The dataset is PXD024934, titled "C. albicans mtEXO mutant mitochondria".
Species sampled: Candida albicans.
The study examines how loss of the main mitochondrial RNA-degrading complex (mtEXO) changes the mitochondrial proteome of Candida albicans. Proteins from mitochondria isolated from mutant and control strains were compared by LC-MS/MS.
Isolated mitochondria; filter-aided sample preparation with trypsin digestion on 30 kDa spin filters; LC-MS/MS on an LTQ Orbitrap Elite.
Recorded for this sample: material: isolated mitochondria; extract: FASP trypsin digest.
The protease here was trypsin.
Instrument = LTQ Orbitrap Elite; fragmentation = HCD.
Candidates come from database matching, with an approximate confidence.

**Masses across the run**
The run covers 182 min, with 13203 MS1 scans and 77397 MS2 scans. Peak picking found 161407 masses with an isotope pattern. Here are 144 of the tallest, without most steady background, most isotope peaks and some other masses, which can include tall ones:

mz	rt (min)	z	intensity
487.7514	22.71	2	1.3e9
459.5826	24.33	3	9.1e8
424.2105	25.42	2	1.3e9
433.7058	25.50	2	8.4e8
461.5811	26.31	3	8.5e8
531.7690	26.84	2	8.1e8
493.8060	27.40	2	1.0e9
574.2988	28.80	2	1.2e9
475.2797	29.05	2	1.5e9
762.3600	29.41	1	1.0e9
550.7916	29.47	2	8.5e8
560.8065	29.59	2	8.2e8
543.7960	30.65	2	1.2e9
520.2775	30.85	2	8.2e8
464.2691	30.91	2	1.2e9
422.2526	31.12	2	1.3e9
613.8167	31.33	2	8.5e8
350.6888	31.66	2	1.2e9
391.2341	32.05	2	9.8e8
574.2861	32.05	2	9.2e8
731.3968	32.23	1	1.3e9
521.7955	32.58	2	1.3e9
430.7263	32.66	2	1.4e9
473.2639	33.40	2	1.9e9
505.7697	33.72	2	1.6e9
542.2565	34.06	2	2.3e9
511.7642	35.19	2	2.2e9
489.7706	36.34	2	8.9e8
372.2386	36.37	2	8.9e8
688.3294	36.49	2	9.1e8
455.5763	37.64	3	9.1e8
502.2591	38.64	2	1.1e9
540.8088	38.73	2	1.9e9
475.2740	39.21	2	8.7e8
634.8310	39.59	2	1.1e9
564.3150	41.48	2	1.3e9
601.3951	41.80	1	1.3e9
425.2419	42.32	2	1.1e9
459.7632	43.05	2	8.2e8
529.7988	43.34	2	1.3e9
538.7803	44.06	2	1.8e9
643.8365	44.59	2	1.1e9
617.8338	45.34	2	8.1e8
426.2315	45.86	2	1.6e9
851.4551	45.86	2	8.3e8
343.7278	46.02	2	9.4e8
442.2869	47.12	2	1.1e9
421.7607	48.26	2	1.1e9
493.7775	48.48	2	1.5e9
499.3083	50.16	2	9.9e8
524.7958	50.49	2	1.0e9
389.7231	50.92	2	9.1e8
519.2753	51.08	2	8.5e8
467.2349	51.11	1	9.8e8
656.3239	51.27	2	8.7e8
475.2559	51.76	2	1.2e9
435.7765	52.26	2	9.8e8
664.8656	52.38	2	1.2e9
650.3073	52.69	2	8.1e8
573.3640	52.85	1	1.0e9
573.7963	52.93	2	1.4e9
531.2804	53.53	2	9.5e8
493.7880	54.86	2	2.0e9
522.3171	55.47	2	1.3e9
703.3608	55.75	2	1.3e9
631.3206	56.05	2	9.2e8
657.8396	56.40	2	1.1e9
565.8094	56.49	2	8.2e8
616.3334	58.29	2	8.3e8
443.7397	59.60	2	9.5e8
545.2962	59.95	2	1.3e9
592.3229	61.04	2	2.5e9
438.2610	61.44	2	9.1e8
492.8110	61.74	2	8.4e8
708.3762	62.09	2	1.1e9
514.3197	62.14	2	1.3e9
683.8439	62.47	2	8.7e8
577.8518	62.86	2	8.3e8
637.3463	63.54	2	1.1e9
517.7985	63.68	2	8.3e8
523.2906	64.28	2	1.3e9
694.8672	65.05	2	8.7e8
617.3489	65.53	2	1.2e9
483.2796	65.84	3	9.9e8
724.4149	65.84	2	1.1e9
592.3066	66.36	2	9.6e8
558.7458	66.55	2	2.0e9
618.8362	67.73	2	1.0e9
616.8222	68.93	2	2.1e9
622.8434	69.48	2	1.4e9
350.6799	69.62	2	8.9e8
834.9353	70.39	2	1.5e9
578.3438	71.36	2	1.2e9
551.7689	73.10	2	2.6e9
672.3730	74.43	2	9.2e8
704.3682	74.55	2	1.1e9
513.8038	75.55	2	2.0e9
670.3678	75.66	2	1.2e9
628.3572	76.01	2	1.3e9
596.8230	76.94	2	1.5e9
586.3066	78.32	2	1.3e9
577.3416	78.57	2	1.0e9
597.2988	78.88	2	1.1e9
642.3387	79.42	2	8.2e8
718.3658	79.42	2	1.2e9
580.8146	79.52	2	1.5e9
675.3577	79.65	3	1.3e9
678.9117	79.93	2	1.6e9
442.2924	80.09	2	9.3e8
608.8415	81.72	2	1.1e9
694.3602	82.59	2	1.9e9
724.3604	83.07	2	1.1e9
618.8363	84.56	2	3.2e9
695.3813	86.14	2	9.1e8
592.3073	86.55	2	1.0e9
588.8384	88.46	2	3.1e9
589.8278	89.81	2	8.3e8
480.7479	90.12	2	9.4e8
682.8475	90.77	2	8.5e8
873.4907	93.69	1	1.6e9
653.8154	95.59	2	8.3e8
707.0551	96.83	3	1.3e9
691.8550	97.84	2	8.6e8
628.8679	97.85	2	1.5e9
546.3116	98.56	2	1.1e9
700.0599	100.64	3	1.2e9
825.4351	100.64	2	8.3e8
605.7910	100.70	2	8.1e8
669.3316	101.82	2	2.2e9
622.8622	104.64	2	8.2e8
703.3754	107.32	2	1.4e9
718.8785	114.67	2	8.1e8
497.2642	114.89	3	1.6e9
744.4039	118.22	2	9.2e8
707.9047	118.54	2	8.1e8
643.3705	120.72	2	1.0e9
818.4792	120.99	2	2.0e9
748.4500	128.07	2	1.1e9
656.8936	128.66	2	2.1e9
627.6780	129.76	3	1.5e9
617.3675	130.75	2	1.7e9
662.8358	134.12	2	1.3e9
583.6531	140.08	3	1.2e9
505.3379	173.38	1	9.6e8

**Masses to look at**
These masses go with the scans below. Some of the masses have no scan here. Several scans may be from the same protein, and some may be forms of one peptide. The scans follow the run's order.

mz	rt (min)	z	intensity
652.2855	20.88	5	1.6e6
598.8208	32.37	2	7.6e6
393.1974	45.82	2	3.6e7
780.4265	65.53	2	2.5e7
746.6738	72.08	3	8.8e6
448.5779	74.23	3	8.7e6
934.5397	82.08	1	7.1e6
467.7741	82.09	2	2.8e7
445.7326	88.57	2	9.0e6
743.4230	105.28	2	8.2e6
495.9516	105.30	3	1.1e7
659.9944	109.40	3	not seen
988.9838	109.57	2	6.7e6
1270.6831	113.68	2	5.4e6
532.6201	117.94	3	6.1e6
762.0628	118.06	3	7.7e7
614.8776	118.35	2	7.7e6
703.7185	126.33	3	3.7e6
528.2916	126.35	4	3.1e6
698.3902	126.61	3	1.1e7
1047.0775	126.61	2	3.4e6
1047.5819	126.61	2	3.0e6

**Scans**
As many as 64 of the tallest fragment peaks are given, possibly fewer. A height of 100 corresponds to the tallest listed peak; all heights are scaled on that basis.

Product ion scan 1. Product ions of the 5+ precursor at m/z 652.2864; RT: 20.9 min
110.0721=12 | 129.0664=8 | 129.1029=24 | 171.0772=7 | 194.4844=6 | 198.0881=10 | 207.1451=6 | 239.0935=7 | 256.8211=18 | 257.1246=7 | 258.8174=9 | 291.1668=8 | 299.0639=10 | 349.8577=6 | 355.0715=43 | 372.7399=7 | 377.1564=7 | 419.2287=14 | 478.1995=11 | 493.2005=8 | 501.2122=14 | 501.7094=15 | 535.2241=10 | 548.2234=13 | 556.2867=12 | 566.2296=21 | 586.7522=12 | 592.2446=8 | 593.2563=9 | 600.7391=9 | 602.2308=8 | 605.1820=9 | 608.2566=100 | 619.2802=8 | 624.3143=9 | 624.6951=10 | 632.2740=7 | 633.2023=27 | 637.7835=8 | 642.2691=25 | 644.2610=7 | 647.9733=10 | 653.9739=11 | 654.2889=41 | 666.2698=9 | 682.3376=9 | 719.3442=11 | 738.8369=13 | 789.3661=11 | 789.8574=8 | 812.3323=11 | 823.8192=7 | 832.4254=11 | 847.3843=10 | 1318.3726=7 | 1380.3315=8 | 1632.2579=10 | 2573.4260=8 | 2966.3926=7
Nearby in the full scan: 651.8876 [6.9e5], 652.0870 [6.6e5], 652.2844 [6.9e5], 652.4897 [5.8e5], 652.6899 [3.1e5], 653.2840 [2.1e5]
Sequence: QQHQHGSTDESNTNN(deam)TDDNDGKLYHQSGK isolated at M+1 (unlikely, 30%); else QQHQHGSTDESNTNNTDDNDGKLYHQSGK isolated at M+2 (unlikely, 20%); else QQHQHGSTDESN(deam)TNNTDDNDGKLYHQSGK isolated at M+1 (unlikely, 15%); else QQHQHGSTDESNTN(deam)NTDDNDGKLYHQSGK isolated at M+1 (unlikely, 15%); else none of these (unlikely, 20%)
The extra dalton could be deamidation or an isotope peak.
What each peak is, assuming the first:
291.1668	y3
419.2287	y4
556.2867	y5
719.3442	y6
832.4254	y7
738.8369	y13++
789.3661	y14++
257.1246	b2
129.1029	y1-H2O
377.1564	b3-NH3
642.2691	b5-NH3
501.2122	b9-H2O++
501.7094	b9-NH3++
566.2296	b10-NH3++
666.2698	b12-H2O++
110.0721	imm(H)

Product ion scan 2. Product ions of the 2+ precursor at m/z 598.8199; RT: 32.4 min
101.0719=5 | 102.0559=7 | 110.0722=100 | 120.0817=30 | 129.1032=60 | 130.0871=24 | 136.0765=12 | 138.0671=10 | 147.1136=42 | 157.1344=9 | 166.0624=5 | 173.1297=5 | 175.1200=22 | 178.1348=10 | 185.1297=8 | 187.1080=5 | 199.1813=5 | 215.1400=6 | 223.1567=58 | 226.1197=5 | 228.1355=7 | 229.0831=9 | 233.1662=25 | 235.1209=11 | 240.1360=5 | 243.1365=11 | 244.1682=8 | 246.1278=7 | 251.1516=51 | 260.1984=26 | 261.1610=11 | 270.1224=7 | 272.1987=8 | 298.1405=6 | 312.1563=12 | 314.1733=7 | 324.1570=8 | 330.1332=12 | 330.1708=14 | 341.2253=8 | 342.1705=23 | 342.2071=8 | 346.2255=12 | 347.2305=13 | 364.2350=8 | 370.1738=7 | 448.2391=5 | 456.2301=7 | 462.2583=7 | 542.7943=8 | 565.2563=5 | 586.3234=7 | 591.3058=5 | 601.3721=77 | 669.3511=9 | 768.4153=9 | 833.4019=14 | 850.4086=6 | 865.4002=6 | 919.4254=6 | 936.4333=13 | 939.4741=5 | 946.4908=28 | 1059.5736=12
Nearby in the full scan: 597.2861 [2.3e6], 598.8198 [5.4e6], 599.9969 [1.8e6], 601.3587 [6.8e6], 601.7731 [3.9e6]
Sequence: HLINQEDSLK (confident, 99%)
What each peak is:
147.1136	y1
260.1984	y2
347.2305	y3
462.2583	y4
591.3058	y5
833.4019	y7
946.4908	y8
1059.5736	y9
251.1516	b2
364.2350	b3
850.4086	b7
129.1032	y1-H2O
130.0871	y1-NH3
346.2255	b3-H2O
919.4254	b8-H2O
223.1567	a2
228.1355	int. IN
101.0719	imm(Q)
102.0559	imm(E)
110.0722	imm(H)
Apparently also in the isolation window: VDDVVNVSGHR (2+, m/z 598.81): y1 175.1200, b3 330.1332, y4 456.2301, y6 669.3511, y7 768.4153

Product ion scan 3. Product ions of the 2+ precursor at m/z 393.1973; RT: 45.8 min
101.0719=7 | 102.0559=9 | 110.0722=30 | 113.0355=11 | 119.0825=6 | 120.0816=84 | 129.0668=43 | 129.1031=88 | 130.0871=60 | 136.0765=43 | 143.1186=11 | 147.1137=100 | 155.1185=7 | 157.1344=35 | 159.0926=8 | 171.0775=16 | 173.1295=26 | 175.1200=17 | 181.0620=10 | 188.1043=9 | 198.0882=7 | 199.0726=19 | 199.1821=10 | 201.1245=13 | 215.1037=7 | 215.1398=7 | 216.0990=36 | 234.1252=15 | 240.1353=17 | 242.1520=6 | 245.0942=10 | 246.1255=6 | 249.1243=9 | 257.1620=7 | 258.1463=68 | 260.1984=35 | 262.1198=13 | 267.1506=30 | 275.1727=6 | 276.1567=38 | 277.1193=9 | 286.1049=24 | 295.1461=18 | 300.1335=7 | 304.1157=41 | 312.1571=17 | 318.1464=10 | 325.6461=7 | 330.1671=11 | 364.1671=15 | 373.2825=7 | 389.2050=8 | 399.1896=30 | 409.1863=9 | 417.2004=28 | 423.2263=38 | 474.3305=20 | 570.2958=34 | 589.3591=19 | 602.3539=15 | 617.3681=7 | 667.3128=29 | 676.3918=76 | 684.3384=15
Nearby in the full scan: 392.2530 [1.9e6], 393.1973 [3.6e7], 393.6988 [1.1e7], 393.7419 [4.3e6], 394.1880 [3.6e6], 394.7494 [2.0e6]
Sequence: unassigned

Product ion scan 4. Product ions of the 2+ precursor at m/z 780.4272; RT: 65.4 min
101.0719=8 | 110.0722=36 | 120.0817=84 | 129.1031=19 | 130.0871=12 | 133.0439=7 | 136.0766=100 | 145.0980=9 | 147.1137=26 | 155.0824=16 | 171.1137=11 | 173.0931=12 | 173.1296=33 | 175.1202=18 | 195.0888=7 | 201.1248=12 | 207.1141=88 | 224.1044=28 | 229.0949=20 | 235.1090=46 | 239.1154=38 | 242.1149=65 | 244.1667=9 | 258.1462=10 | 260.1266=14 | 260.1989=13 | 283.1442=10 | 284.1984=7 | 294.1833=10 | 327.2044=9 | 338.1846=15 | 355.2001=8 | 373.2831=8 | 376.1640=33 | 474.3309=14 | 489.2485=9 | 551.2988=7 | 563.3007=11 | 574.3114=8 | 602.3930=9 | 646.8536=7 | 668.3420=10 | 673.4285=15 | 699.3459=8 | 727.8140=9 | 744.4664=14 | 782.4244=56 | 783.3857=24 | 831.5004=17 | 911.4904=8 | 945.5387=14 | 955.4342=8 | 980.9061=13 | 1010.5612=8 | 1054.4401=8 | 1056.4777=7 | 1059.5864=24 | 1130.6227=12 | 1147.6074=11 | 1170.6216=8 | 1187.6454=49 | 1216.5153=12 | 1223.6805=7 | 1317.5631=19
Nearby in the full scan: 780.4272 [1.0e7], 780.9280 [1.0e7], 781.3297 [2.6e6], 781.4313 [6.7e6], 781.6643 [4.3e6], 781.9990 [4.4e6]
Sequence: ATSIGANNSAAQTLLK (confident, 99%)
What each peak is:
147.1137	y1
260.1989	y2
373.2831	y3
474.3309	y4
602.3930	y5
673.4285	y6
744.4664	y7
831.5004	y8
945.5387	y9
1059.5864	y10
1130.6227	y11
1187.6454	y12
173.0931	b2
260.1266	b3
129.1031	y1-H2O
130.0871	y1-NH3
1170.6216	y12-NH3
155.0824	b2-H2O
242.1149	b3-H2O
355.2001	b4-H2O
145.0980	a2
258.1462	int. SIG
101.0719	imm(Q)

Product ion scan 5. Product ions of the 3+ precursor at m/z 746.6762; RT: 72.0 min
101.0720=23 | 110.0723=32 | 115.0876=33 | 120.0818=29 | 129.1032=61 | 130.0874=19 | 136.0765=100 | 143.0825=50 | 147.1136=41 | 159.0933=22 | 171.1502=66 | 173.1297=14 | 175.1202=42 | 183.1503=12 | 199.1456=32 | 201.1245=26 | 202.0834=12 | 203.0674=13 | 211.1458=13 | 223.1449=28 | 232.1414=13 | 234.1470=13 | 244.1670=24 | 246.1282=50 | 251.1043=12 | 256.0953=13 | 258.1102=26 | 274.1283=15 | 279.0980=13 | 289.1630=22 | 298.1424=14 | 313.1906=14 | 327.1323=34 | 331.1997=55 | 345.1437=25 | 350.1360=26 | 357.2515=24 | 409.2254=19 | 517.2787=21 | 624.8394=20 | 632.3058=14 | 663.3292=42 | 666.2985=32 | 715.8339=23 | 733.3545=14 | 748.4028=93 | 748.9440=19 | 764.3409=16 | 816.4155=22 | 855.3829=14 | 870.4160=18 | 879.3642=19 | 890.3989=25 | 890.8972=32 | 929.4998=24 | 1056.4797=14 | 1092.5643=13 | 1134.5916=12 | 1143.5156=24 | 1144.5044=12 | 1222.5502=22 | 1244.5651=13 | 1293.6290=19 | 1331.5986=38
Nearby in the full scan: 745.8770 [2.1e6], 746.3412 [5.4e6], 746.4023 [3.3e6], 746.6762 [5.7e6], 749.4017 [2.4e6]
Sequence: AADSIADYVSTSGEHTDVENR isolated at M+1 (confident, 99%)
What each peak is:
175.1202	y1
289.1630	y2
517.2787	y4
632.3058	y5
733.3545	y6
870.4160	y7
1056.4797	y9
1143.5156	y10
1244.5651	y11
1331.5986	y12
666.2985	y12++
715.8339	y13++
890.3989	y16++
143.0825	b2
258.1102	b3
345.1437	b4
327.1323	b4-H2O
115.0876	a2
350.1360	int. ADY
110.0723	imm(H)
136.0765	imm(Y)
890.8972	y16++ 13C

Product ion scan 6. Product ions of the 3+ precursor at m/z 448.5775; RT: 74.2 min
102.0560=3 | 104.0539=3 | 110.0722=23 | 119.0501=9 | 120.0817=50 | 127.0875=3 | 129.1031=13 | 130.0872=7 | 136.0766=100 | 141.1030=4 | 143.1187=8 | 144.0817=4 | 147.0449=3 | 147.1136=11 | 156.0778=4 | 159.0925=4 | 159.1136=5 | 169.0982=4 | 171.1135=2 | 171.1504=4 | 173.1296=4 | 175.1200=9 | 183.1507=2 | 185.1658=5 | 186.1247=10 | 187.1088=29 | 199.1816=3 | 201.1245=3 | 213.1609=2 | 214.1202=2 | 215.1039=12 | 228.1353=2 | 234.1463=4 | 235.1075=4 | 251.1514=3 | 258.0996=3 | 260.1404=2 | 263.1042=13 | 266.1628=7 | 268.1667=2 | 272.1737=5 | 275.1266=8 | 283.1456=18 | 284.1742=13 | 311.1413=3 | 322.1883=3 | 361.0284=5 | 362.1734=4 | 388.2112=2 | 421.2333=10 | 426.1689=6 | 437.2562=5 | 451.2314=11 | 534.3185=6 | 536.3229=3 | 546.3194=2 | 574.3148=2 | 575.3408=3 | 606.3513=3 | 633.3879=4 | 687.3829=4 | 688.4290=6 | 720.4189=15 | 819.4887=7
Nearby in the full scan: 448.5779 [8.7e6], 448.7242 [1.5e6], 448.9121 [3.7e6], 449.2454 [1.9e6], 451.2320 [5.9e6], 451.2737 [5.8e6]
Sequence: YFDVVSVIHHK (confident, 99%)
What each peak is:
147.1136	y1
284.1742	y2
421.2333	y3
534.3185	y4
633.3879	y5
720.4189	y6
819.4887	y7
311.1413	b2
426.1689	b3
129.1031	y1-H2O
130.0872	y1-NH3
266.1628	y2-H2O
283.1456	a2
159.1136	int. VS-CO
169.0982	int. VS-H2O
185.1658	int. VI-CO
187.1088	int. VS
213.1609	int. VI
215.1039	int. DV
235.1075	int. FD-CO
251.1514	int. IH
263.1042	int. FD
275.1266	int. HH
362.1734	int. FDV
388.2112	int. IHH
437.2562	int. SVIH
110.0722	imm(H)
120.0817	imm(F)
136.0766	imm(Y)

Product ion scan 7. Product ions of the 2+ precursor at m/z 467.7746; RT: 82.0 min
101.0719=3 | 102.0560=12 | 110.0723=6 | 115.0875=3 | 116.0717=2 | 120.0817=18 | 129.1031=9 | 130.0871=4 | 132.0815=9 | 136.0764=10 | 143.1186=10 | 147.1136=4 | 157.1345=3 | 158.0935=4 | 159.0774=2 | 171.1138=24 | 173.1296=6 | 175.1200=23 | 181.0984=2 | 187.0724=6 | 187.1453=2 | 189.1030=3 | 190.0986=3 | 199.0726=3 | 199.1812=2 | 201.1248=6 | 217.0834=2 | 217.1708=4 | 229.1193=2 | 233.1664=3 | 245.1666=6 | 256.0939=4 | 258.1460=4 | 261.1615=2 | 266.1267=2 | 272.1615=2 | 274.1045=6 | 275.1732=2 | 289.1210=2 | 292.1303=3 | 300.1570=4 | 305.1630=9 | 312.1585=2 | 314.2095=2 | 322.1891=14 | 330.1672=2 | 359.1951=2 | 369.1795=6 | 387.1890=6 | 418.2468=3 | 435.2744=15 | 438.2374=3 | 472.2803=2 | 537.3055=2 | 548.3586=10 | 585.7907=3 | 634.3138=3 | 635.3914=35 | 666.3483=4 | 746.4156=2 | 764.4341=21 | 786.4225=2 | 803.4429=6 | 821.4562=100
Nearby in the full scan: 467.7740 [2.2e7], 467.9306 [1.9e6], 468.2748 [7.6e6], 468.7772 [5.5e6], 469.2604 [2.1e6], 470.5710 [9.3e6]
Sequence: IGESLIFR (confident, 99%)
What each peak is:
175.1200	y1
322.1891	y2
435.2744	y3
548.3586	y4
635.3914	y5
764.4341	y6
821.4562	y7
171.1138	b2
300.1570	b3
387.1890	b4
158.0935	y1-NH3
305.1630	y2-NH3
418.2468	y3-NH3
803.4429	y7-H2O
369.1795	b4-H2O
143.1186	a2
272.1615	a3
359.1951	a4
159.0774	int. GE-CO
173.1296	int. SL-CO
187.0724	int. GE
199.0726	int. ES-H2O
201.1248	int. SL
217.0834	int. ES
233.1664	int. IF-CO
256.0939	int. GES-H2O
261.1615	int. IF
274.1045	int. GES
312.1585	int. ESL-H2O
314.2095	int. SLI
330.1672	int. ESL
102.0560	imm(E)
120.0817	imm(F)

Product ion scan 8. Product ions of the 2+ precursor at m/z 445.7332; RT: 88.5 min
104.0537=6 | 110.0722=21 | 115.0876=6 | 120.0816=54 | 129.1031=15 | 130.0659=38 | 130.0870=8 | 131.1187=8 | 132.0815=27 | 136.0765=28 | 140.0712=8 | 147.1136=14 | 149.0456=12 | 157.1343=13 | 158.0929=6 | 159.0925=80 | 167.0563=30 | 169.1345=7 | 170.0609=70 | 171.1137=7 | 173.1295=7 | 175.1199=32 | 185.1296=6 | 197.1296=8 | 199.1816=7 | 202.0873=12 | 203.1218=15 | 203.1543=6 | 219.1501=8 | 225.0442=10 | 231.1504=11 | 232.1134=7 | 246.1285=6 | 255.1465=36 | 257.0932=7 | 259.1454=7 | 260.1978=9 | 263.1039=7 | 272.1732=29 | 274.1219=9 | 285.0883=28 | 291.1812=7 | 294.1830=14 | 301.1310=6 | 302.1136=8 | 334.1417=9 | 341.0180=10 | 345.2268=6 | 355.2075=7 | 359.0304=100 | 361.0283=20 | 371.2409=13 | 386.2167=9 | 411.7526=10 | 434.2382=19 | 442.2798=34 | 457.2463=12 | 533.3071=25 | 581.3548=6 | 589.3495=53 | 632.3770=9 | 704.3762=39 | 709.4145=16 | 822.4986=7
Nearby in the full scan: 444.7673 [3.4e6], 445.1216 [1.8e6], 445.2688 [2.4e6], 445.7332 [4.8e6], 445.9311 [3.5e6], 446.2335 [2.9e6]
Sequence: WDFAVPR (confident, 99%)
What each peak is:
175.1199	y1
272.1732	y2
371.2409	y3
442.2798	y4
589.3495	y5
704.3762	y6
302.1136	b2
158.0929	y1-NH3
255.1465	y2-NH3
274.1219	a2
334.1417	int. DFA
120.0816	imm(F)
159.0925	imm(W)

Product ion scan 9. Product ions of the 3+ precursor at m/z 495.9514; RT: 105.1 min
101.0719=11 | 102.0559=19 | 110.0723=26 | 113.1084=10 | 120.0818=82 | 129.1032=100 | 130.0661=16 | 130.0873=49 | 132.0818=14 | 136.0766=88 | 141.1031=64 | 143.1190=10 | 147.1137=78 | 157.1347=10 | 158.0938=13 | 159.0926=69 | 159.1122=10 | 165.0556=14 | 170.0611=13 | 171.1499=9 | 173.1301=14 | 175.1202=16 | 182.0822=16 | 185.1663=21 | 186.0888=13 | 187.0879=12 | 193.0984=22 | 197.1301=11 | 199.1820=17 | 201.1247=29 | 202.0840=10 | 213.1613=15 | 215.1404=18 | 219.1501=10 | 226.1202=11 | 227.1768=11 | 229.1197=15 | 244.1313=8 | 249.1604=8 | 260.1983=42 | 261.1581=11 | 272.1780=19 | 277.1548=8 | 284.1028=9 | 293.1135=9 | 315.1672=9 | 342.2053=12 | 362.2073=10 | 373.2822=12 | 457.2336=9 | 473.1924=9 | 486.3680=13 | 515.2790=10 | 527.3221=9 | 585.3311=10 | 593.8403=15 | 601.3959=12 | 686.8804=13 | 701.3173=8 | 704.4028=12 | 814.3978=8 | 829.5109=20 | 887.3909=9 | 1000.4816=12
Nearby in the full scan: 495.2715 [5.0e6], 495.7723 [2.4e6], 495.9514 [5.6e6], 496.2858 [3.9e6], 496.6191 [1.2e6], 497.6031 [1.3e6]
Sequence: IWNDKDIDILIK (confident, 99%)
What each peak is:
147.1137	y1
260.1983	y2
373.2822	y3
486.3680	y4
601.3959	y5
829.5109	y7
593.8403	y10++
686.8804	y11++
1000.4816	b8
129.1032	y1-H2O
130.0873	y1-NH3
585.3311	y10-NH3++
272.1780	a2
342.2053	int. IDI
457.2336	int. DIDI
159.0926	imm(W)

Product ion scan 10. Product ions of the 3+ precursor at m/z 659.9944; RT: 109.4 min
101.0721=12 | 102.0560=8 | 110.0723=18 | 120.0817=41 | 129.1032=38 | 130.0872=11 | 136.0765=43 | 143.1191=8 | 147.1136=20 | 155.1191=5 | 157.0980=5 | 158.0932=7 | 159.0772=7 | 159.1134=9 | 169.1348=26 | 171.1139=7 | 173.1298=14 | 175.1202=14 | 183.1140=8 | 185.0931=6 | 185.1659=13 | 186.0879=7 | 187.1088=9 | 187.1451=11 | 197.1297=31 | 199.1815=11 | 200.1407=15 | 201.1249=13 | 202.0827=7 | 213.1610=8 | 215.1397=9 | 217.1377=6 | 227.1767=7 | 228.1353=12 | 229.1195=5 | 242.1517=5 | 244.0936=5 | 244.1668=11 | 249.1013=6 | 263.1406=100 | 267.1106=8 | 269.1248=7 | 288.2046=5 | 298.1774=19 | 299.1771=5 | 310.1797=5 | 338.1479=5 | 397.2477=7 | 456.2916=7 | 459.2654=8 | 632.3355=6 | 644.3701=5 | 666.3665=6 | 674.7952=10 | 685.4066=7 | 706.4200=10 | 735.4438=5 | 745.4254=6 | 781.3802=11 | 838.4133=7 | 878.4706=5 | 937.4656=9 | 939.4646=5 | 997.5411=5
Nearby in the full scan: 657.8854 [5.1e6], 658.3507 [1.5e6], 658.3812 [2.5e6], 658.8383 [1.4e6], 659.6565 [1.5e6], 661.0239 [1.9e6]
Sequence: NLADNDEYPSLIDIQTR isolated at M+1 (possible, 60%); else none of these (possible, 40%)
What each peak is:
175.1202	y1
632.3355	y5
745.4254	y6
228.1353	b2
299.1771	b3
158.0932	y1-NH3
200.1407	a2
101.0721	imm(Q)
102.0560	imm(E)
136.0765	imm(Y)

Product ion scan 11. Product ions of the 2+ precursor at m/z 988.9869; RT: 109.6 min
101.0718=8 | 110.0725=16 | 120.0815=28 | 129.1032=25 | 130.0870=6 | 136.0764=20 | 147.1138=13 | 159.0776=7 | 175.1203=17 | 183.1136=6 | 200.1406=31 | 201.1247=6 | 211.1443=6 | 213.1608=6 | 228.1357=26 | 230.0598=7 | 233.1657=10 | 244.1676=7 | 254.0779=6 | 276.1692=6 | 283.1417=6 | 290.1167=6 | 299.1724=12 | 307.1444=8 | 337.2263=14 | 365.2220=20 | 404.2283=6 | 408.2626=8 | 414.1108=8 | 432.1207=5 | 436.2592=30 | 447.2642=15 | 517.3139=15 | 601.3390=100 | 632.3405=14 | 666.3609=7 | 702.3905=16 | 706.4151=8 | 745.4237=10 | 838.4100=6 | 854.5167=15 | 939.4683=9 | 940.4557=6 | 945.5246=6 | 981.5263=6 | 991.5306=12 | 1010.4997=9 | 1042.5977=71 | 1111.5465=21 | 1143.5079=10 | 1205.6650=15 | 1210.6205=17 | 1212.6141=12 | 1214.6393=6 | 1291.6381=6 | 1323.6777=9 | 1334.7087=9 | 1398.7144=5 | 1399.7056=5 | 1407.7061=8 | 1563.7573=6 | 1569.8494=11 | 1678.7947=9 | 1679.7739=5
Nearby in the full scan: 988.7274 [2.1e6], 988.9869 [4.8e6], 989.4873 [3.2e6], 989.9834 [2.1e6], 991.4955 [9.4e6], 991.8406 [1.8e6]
Sequence: NLADNDEYPSLIDIQTR (confident, 99%)
What each peak is:
175.1203	y1
276.1692	y2
404.2283	y3
517.3139	y4
632.3405	y5
745.4237	y6
1042.5977	y9
1205.6650	y10
1334.7087	y11
1563.7573	y13
1678.7947	y14
228.1357	b2
299.1724	b3
200.1406	a2
101.0718	imm(Q)
136.0764	imm(Y)
Apparently also in the isolation window: TGEAFM(ox)IVTATGDSTFVGR (2+, m/z 988.47): b2 159.0776, y6 666.3609, y8 838.4100, y10 1010.4997, y11 1111.5465, y12 1210.6205

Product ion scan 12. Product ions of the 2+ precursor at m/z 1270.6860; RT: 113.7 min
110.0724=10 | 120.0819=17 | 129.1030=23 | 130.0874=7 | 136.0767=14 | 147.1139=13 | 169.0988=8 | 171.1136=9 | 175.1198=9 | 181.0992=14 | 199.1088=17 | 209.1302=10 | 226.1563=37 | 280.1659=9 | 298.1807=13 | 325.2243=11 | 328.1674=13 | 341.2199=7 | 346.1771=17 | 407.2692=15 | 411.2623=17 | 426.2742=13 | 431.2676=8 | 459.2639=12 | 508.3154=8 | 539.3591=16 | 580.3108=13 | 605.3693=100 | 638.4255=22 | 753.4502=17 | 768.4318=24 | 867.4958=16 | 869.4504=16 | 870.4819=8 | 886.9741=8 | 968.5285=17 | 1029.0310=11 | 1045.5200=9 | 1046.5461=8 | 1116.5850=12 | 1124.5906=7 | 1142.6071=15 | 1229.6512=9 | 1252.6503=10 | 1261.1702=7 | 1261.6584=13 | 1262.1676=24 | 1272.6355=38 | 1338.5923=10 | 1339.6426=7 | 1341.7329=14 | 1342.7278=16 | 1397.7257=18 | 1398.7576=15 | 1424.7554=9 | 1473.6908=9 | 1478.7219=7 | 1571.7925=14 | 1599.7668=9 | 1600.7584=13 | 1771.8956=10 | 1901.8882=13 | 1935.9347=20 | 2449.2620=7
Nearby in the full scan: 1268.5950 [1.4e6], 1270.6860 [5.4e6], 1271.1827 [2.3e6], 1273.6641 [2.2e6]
Sequence: not identified

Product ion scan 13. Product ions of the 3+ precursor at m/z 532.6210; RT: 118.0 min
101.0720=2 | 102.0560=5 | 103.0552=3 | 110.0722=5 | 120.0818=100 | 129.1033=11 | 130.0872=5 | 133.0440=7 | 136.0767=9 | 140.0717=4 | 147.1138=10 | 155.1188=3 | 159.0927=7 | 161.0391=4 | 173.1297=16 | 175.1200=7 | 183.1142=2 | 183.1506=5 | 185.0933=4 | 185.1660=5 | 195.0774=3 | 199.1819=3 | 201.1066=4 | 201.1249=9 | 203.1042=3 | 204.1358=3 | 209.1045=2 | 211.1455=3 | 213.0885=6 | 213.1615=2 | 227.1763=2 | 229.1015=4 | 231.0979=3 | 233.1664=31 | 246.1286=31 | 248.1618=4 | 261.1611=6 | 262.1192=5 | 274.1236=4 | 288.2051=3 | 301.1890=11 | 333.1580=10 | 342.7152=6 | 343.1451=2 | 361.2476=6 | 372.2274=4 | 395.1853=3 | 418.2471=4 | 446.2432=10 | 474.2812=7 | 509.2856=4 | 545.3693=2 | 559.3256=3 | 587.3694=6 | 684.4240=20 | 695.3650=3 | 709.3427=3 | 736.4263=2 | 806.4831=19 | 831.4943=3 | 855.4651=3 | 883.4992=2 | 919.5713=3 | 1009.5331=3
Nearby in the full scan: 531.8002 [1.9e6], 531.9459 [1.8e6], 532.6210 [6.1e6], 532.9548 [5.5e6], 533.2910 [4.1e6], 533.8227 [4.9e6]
Sequence: C(cam)ISILSNLWHAPGK (confident, 99%)
What each peak is:
147.1138	y1
204.1358	y2
301.1890	y3
372.2274	y4
509.2856	y5
695.3650	y6
1009.5331	y9
274.1236	b2
129.1033	y1-H2O
130.0872	y1-NH3
343.1451	b3-H2O
133.0440	a1
246.1286	a2
333.1580	a3
395.1853	int. WHA
110.0722	imm(H)
159.0927	imm(W)

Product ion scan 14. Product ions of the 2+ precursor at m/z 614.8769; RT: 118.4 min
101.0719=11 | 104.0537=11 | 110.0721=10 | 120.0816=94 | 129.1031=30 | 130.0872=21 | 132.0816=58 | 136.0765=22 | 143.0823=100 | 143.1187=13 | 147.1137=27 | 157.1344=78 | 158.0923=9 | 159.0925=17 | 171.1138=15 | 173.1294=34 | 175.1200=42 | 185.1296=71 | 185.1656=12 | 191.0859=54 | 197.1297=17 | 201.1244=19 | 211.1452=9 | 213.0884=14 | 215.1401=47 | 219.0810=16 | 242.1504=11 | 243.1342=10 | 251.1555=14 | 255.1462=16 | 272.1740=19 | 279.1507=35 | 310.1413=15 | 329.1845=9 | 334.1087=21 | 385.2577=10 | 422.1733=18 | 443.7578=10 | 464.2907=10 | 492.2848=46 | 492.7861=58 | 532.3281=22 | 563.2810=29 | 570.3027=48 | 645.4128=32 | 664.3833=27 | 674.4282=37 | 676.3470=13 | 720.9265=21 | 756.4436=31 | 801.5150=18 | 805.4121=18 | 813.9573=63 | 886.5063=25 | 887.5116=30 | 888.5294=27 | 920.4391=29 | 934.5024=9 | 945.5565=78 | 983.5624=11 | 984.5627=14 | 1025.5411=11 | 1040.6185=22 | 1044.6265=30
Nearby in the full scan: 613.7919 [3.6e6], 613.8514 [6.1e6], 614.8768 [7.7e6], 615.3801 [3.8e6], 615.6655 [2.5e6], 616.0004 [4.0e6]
Sequence: ALVGSGVLFLPR (confident, 99%)
What each peak is:
175.1200	y1
272.1740	y2
385.2577	y3
532.3281	y4
645.4128	y5
888.5294	y8
945.5565	y9
1044.6265	y10
185.1296	b2
158.0923	y1-NH3
255.1462	y2-NH3
157.1344	a2
120.0816	imm(F)
Apparently also in the isolation window: ELPPDPLFGLK (2+, m/z 613.35): y1 147.1137, b2 243.1342, y4 464.2907, y6 674.4282, y8 886.5063, y9 983.5624

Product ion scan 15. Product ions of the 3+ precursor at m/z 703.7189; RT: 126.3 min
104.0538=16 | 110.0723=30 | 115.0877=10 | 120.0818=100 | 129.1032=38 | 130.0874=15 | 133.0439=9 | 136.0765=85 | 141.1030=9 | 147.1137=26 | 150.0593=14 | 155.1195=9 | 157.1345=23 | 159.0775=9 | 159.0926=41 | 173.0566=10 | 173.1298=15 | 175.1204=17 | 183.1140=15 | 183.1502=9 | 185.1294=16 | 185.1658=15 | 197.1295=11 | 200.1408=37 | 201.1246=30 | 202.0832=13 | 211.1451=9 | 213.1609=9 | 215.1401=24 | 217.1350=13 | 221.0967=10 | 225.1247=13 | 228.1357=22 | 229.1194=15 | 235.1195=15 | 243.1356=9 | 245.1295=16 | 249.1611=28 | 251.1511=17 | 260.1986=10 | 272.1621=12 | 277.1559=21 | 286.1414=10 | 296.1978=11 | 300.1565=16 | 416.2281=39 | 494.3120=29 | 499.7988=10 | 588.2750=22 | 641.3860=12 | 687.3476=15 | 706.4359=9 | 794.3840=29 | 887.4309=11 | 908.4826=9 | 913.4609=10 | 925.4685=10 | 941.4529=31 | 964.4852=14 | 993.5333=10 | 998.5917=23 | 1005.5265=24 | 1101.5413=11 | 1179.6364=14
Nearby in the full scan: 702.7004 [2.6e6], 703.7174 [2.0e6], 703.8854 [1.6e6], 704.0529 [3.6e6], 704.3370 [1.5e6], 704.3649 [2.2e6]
Sequence: IHVDGASGGFVAPFIFPHLK (probable, 90%)
What each peak is:
147.1137	y1
260.1986	y2
494.3120	y4
641.3860	y5
998.5917	y8
499.7988	y8++
251.1511	b2
794.3840	b9
941.4529	b10
129.1032	y1-H2O
130.0874	y1-NH3
913.4609	a10
202.0832	int. SGG
110.0723	imm(H)
120.0818	imm(F)

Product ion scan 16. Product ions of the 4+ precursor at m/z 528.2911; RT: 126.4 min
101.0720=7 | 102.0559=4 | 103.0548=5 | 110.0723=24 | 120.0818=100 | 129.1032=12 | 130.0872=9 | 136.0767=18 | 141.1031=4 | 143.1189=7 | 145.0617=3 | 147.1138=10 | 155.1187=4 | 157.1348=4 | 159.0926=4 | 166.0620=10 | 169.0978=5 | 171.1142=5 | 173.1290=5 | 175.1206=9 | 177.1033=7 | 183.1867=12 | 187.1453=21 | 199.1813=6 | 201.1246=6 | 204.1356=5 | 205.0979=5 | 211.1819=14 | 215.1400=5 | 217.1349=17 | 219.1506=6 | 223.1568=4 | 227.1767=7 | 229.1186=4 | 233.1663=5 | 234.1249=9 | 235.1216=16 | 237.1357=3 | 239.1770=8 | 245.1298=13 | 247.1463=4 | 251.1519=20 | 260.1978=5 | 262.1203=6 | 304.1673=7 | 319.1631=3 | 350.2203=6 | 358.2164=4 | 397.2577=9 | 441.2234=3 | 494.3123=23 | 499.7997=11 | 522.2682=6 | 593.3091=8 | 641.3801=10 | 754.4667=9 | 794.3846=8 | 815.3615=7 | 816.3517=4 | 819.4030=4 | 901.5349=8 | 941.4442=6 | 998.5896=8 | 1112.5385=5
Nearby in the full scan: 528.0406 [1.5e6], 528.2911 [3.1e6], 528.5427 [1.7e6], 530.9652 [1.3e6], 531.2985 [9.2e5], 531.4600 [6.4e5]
Sequence: IHVDGASGGFVAPFIFPHLK isolated at M+1 (confident, 99%)
What each peak is:
147.1138	y1
260.1978	y2
397.2577	y3
494.3123	y4
641.3801	y5
754.4667	y6
901.5349	y7
998.5896	y8
499.7997	y8++
251.1519	b2
350.2203	b3
522.2682	b5
593.3091	b6
794.3846	b9
941.4442	b10
129.1032	y1-H2O
130.0872	y1-NH3
223.1568	a2
141.1031	int. AP-CO
143.1189	int. VA-CO
145.0617	int. SG
169.0978	int. AP
171.1142	int. VA
177.1033	int. GF-CO
205.0979	int. GF
217.1349	int. PF-CO
219.1506	int. FV-CO
235.1216	int. PH
237.1357	int. HV
245.1298	int. PF
247.1463	int. FV
262.1203	int. GGF
304.1673	int. GFV
358.2164	int. PFI
110.0723	imm(H)
120.0818	imm(F)

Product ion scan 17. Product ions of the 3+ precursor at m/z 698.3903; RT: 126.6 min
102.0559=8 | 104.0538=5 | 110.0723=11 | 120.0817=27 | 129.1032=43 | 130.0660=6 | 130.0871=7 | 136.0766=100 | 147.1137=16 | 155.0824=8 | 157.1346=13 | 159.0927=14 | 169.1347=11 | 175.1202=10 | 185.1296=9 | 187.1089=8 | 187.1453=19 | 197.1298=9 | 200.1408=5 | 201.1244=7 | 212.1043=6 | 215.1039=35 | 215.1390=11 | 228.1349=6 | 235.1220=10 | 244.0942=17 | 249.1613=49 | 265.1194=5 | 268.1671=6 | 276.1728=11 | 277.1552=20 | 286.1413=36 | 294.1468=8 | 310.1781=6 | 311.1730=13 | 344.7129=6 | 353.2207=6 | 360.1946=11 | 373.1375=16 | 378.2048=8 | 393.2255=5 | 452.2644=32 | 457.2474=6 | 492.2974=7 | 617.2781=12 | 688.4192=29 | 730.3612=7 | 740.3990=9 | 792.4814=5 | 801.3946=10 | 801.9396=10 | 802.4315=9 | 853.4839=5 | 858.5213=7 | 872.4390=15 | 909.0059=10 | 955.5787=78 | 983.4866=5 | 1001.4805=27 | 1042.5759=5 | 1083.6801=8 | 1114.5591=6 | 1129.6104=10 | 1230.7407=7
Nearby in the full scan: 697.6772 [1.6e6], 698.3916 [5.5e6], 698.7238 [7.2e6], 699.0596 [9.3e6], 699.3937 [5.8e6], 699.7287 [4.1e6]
Sequence: LYTINEEFKPGLPVVAFR (confident, 99%)
What each peak is:
175.1202	y1
393.2255	y3
492.2974	y4
688.4192	y6
344.7129	y6++
858.5213	y8
955.5787	y9
1083.6801	y10
1230.7407	y11
801.9396	y14++
909.0059	y16++
277.1552	b2
378.2048	b3
360.1946	b3-H2O
249.1613	a2
155.0824	int. PG
169.1347	int. PV-CO
187.1453	int. TI-CO
197.1298	int. PV
200.1408	int. IN-CO
215.1390	int. TI
228.1349	int. IN
244.0942	int. NE
265.1194	int. YT
268.1671	int. PGL
276.1728	int. FK
373.1375	int. NEE
102.0559	imm(E)
120.0817	imm(F)
136.0766	imm(Y)

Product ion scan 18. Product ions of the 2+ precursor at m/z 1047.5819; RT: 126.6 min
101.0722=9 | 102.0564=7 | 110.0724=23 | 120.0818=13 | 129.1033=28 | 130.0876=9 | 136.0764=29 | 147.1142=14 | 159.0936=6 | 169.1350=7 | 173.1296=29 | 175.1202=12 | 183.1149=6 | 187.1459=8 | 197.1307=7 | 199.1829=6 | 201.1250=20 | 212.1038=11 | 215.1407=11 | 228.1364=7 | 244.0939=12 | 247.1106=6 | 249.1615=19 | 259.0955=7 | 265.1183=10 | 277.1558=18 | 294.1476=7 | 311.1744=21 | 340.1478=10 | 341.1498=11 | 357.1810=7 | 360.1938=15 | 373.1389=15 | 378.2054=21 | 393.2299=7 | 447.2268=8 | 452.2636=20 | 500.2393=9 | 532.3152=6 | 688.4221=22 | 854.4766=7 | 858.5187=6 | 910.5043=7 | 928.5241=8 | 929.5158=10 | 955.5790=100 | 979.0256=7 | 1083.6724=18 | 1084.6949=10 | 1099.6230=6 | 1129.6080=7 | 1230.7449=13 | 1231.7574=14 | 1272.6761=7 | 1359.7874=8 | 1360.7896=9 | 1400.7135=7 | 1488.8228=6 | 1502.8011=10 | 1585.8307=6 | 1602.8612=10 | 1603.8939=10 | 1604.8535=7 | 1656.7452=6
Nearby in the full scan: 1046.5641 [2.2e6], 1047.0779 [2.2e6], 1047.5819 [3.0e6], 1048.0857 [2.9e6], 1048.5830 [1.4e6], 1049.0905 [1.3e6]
Sequence: LYTINEEFKPGLPVVAFR isolated at M+1 (confident, 99%)
What each peak is:
175.1202	y1
393.2299	y3
688.4221	y6
858.5187	y8
955.5790	y9
1083.6724	y10
1230.7449	y11
1359.7874	y12
1488.8228	y13
1602.8612	y14
277.1558	b2
378.2054	b3
1502.8011	b13
1585.8307	y14-NH3
360.1938	b3-H2O
249.1615	a2
169.1350	int. PV-CO
187.1459	int. TI-CO
197.1307	int. PV
215.1407	int. TI
228.1364	int. IN
244.0939	int. NE
247.1106	int. YT-H2O
259.0955	int. EE
265.1183	int. YT
357.1810	int. INE
373.1389	int. NEE
102.0564	imm(E)
120.0818	imm(F)
136.0764	imm(Y)
1231.7574	y11 13C
1360.7896	y12 13C

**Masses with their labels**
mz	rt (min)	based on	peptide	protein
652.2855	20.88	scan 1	QQHQHGSTDESNTNN(deam)TDDNDGKLYHQSGK isolated at M+1 (only a guess)	Amino acid transporter transmembrane domain-containing protein (A0A1D8PKB2), if the peptide is right
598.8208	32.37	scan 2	HLINQEDSLK	Amino acid transporter transmembrane domain-containing protein (A0A1D8PKB2)
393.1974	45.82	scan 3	unknown	-
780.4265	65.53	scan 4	ATSIGANNSAAQTLLK	PRE9
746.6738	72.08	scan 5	AADSIADYVSTSGEHTDVENR isolated at M+1	GAD1
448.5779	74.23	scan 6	YFDVVSVIHHK	GAD1
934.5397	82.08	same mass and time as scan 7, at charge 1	IGESLIFR	Amino acid transporter transmembrane domain-containing protein (A0A1D8PKB2)
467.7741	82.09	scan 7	IGESLIFR	Amino acid transporter transmembrane domain-containing protein (A0A1D8PKB2)
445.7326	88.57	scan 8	WDFAVPR	GAD1
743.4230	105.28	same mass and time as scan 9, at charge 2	IWNDKDIDILIK	PRE9
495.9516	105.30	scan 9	IWNDKDIDILIK	PRE9
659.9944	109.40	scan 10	NLADNDEYPSLIDIQTR isolated at M+1 (uncertain)	GAD1, if the peptide is right
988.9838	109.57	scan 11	NLADNDEYPSLIDIQTR	GAD1
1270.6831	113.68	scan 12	unknown	-
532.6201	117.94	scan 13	C(cam)ISILSNLWHAPGK	GAD1
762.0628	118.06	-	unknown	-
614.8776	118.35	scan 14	ALVGSGVLFLPR	Amino acid transporter transmembrane domain-containing protein (A0A1D8PKB2)
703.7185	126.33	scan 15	IHVDGASGGFVAPFIFPHLK	GAD1
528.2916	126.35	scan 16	IHVDGASGGFVAPFIFPHLK isolated at M+1	GAD1
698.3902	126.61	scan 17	LYTINEEFKPGLPVVAFR	GAD1
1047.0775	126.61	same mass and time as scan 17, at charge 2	LYTINEEFKPGLPVVAFR	GAD1
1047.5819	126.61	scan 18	LYTINEEFKPGLPVVAFR isolated at M+1	GAD1

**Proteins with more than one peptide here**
- Scans 2, 7 and 14: 3 peptides of Amino acid transporter transmembrane domain-containing protein (CAALFM_C305460WA, A0A1D8PKB2). These scans cover residues 119-128, 331-342 and 613-620 of its 762 residues. Scan 1 may belong here too.
- Scans 4 and 9: 2 peptides of Proteasome subunit alpha type (PRE9, Q5AEB8). These scans cover residues 161-176 and 227-238 of its 251 residues.
- Scans 5, 6, 8, 11, 13, 15, 16, 17 and 18: 7 peptides of Glutamate decarboxylase (GAD1, A0A1D8PF79). These scans cover residues 96-126, 262-288, 384-394, 417-434 and 507-527 of its 568 residues. Scan 10 may belong here too.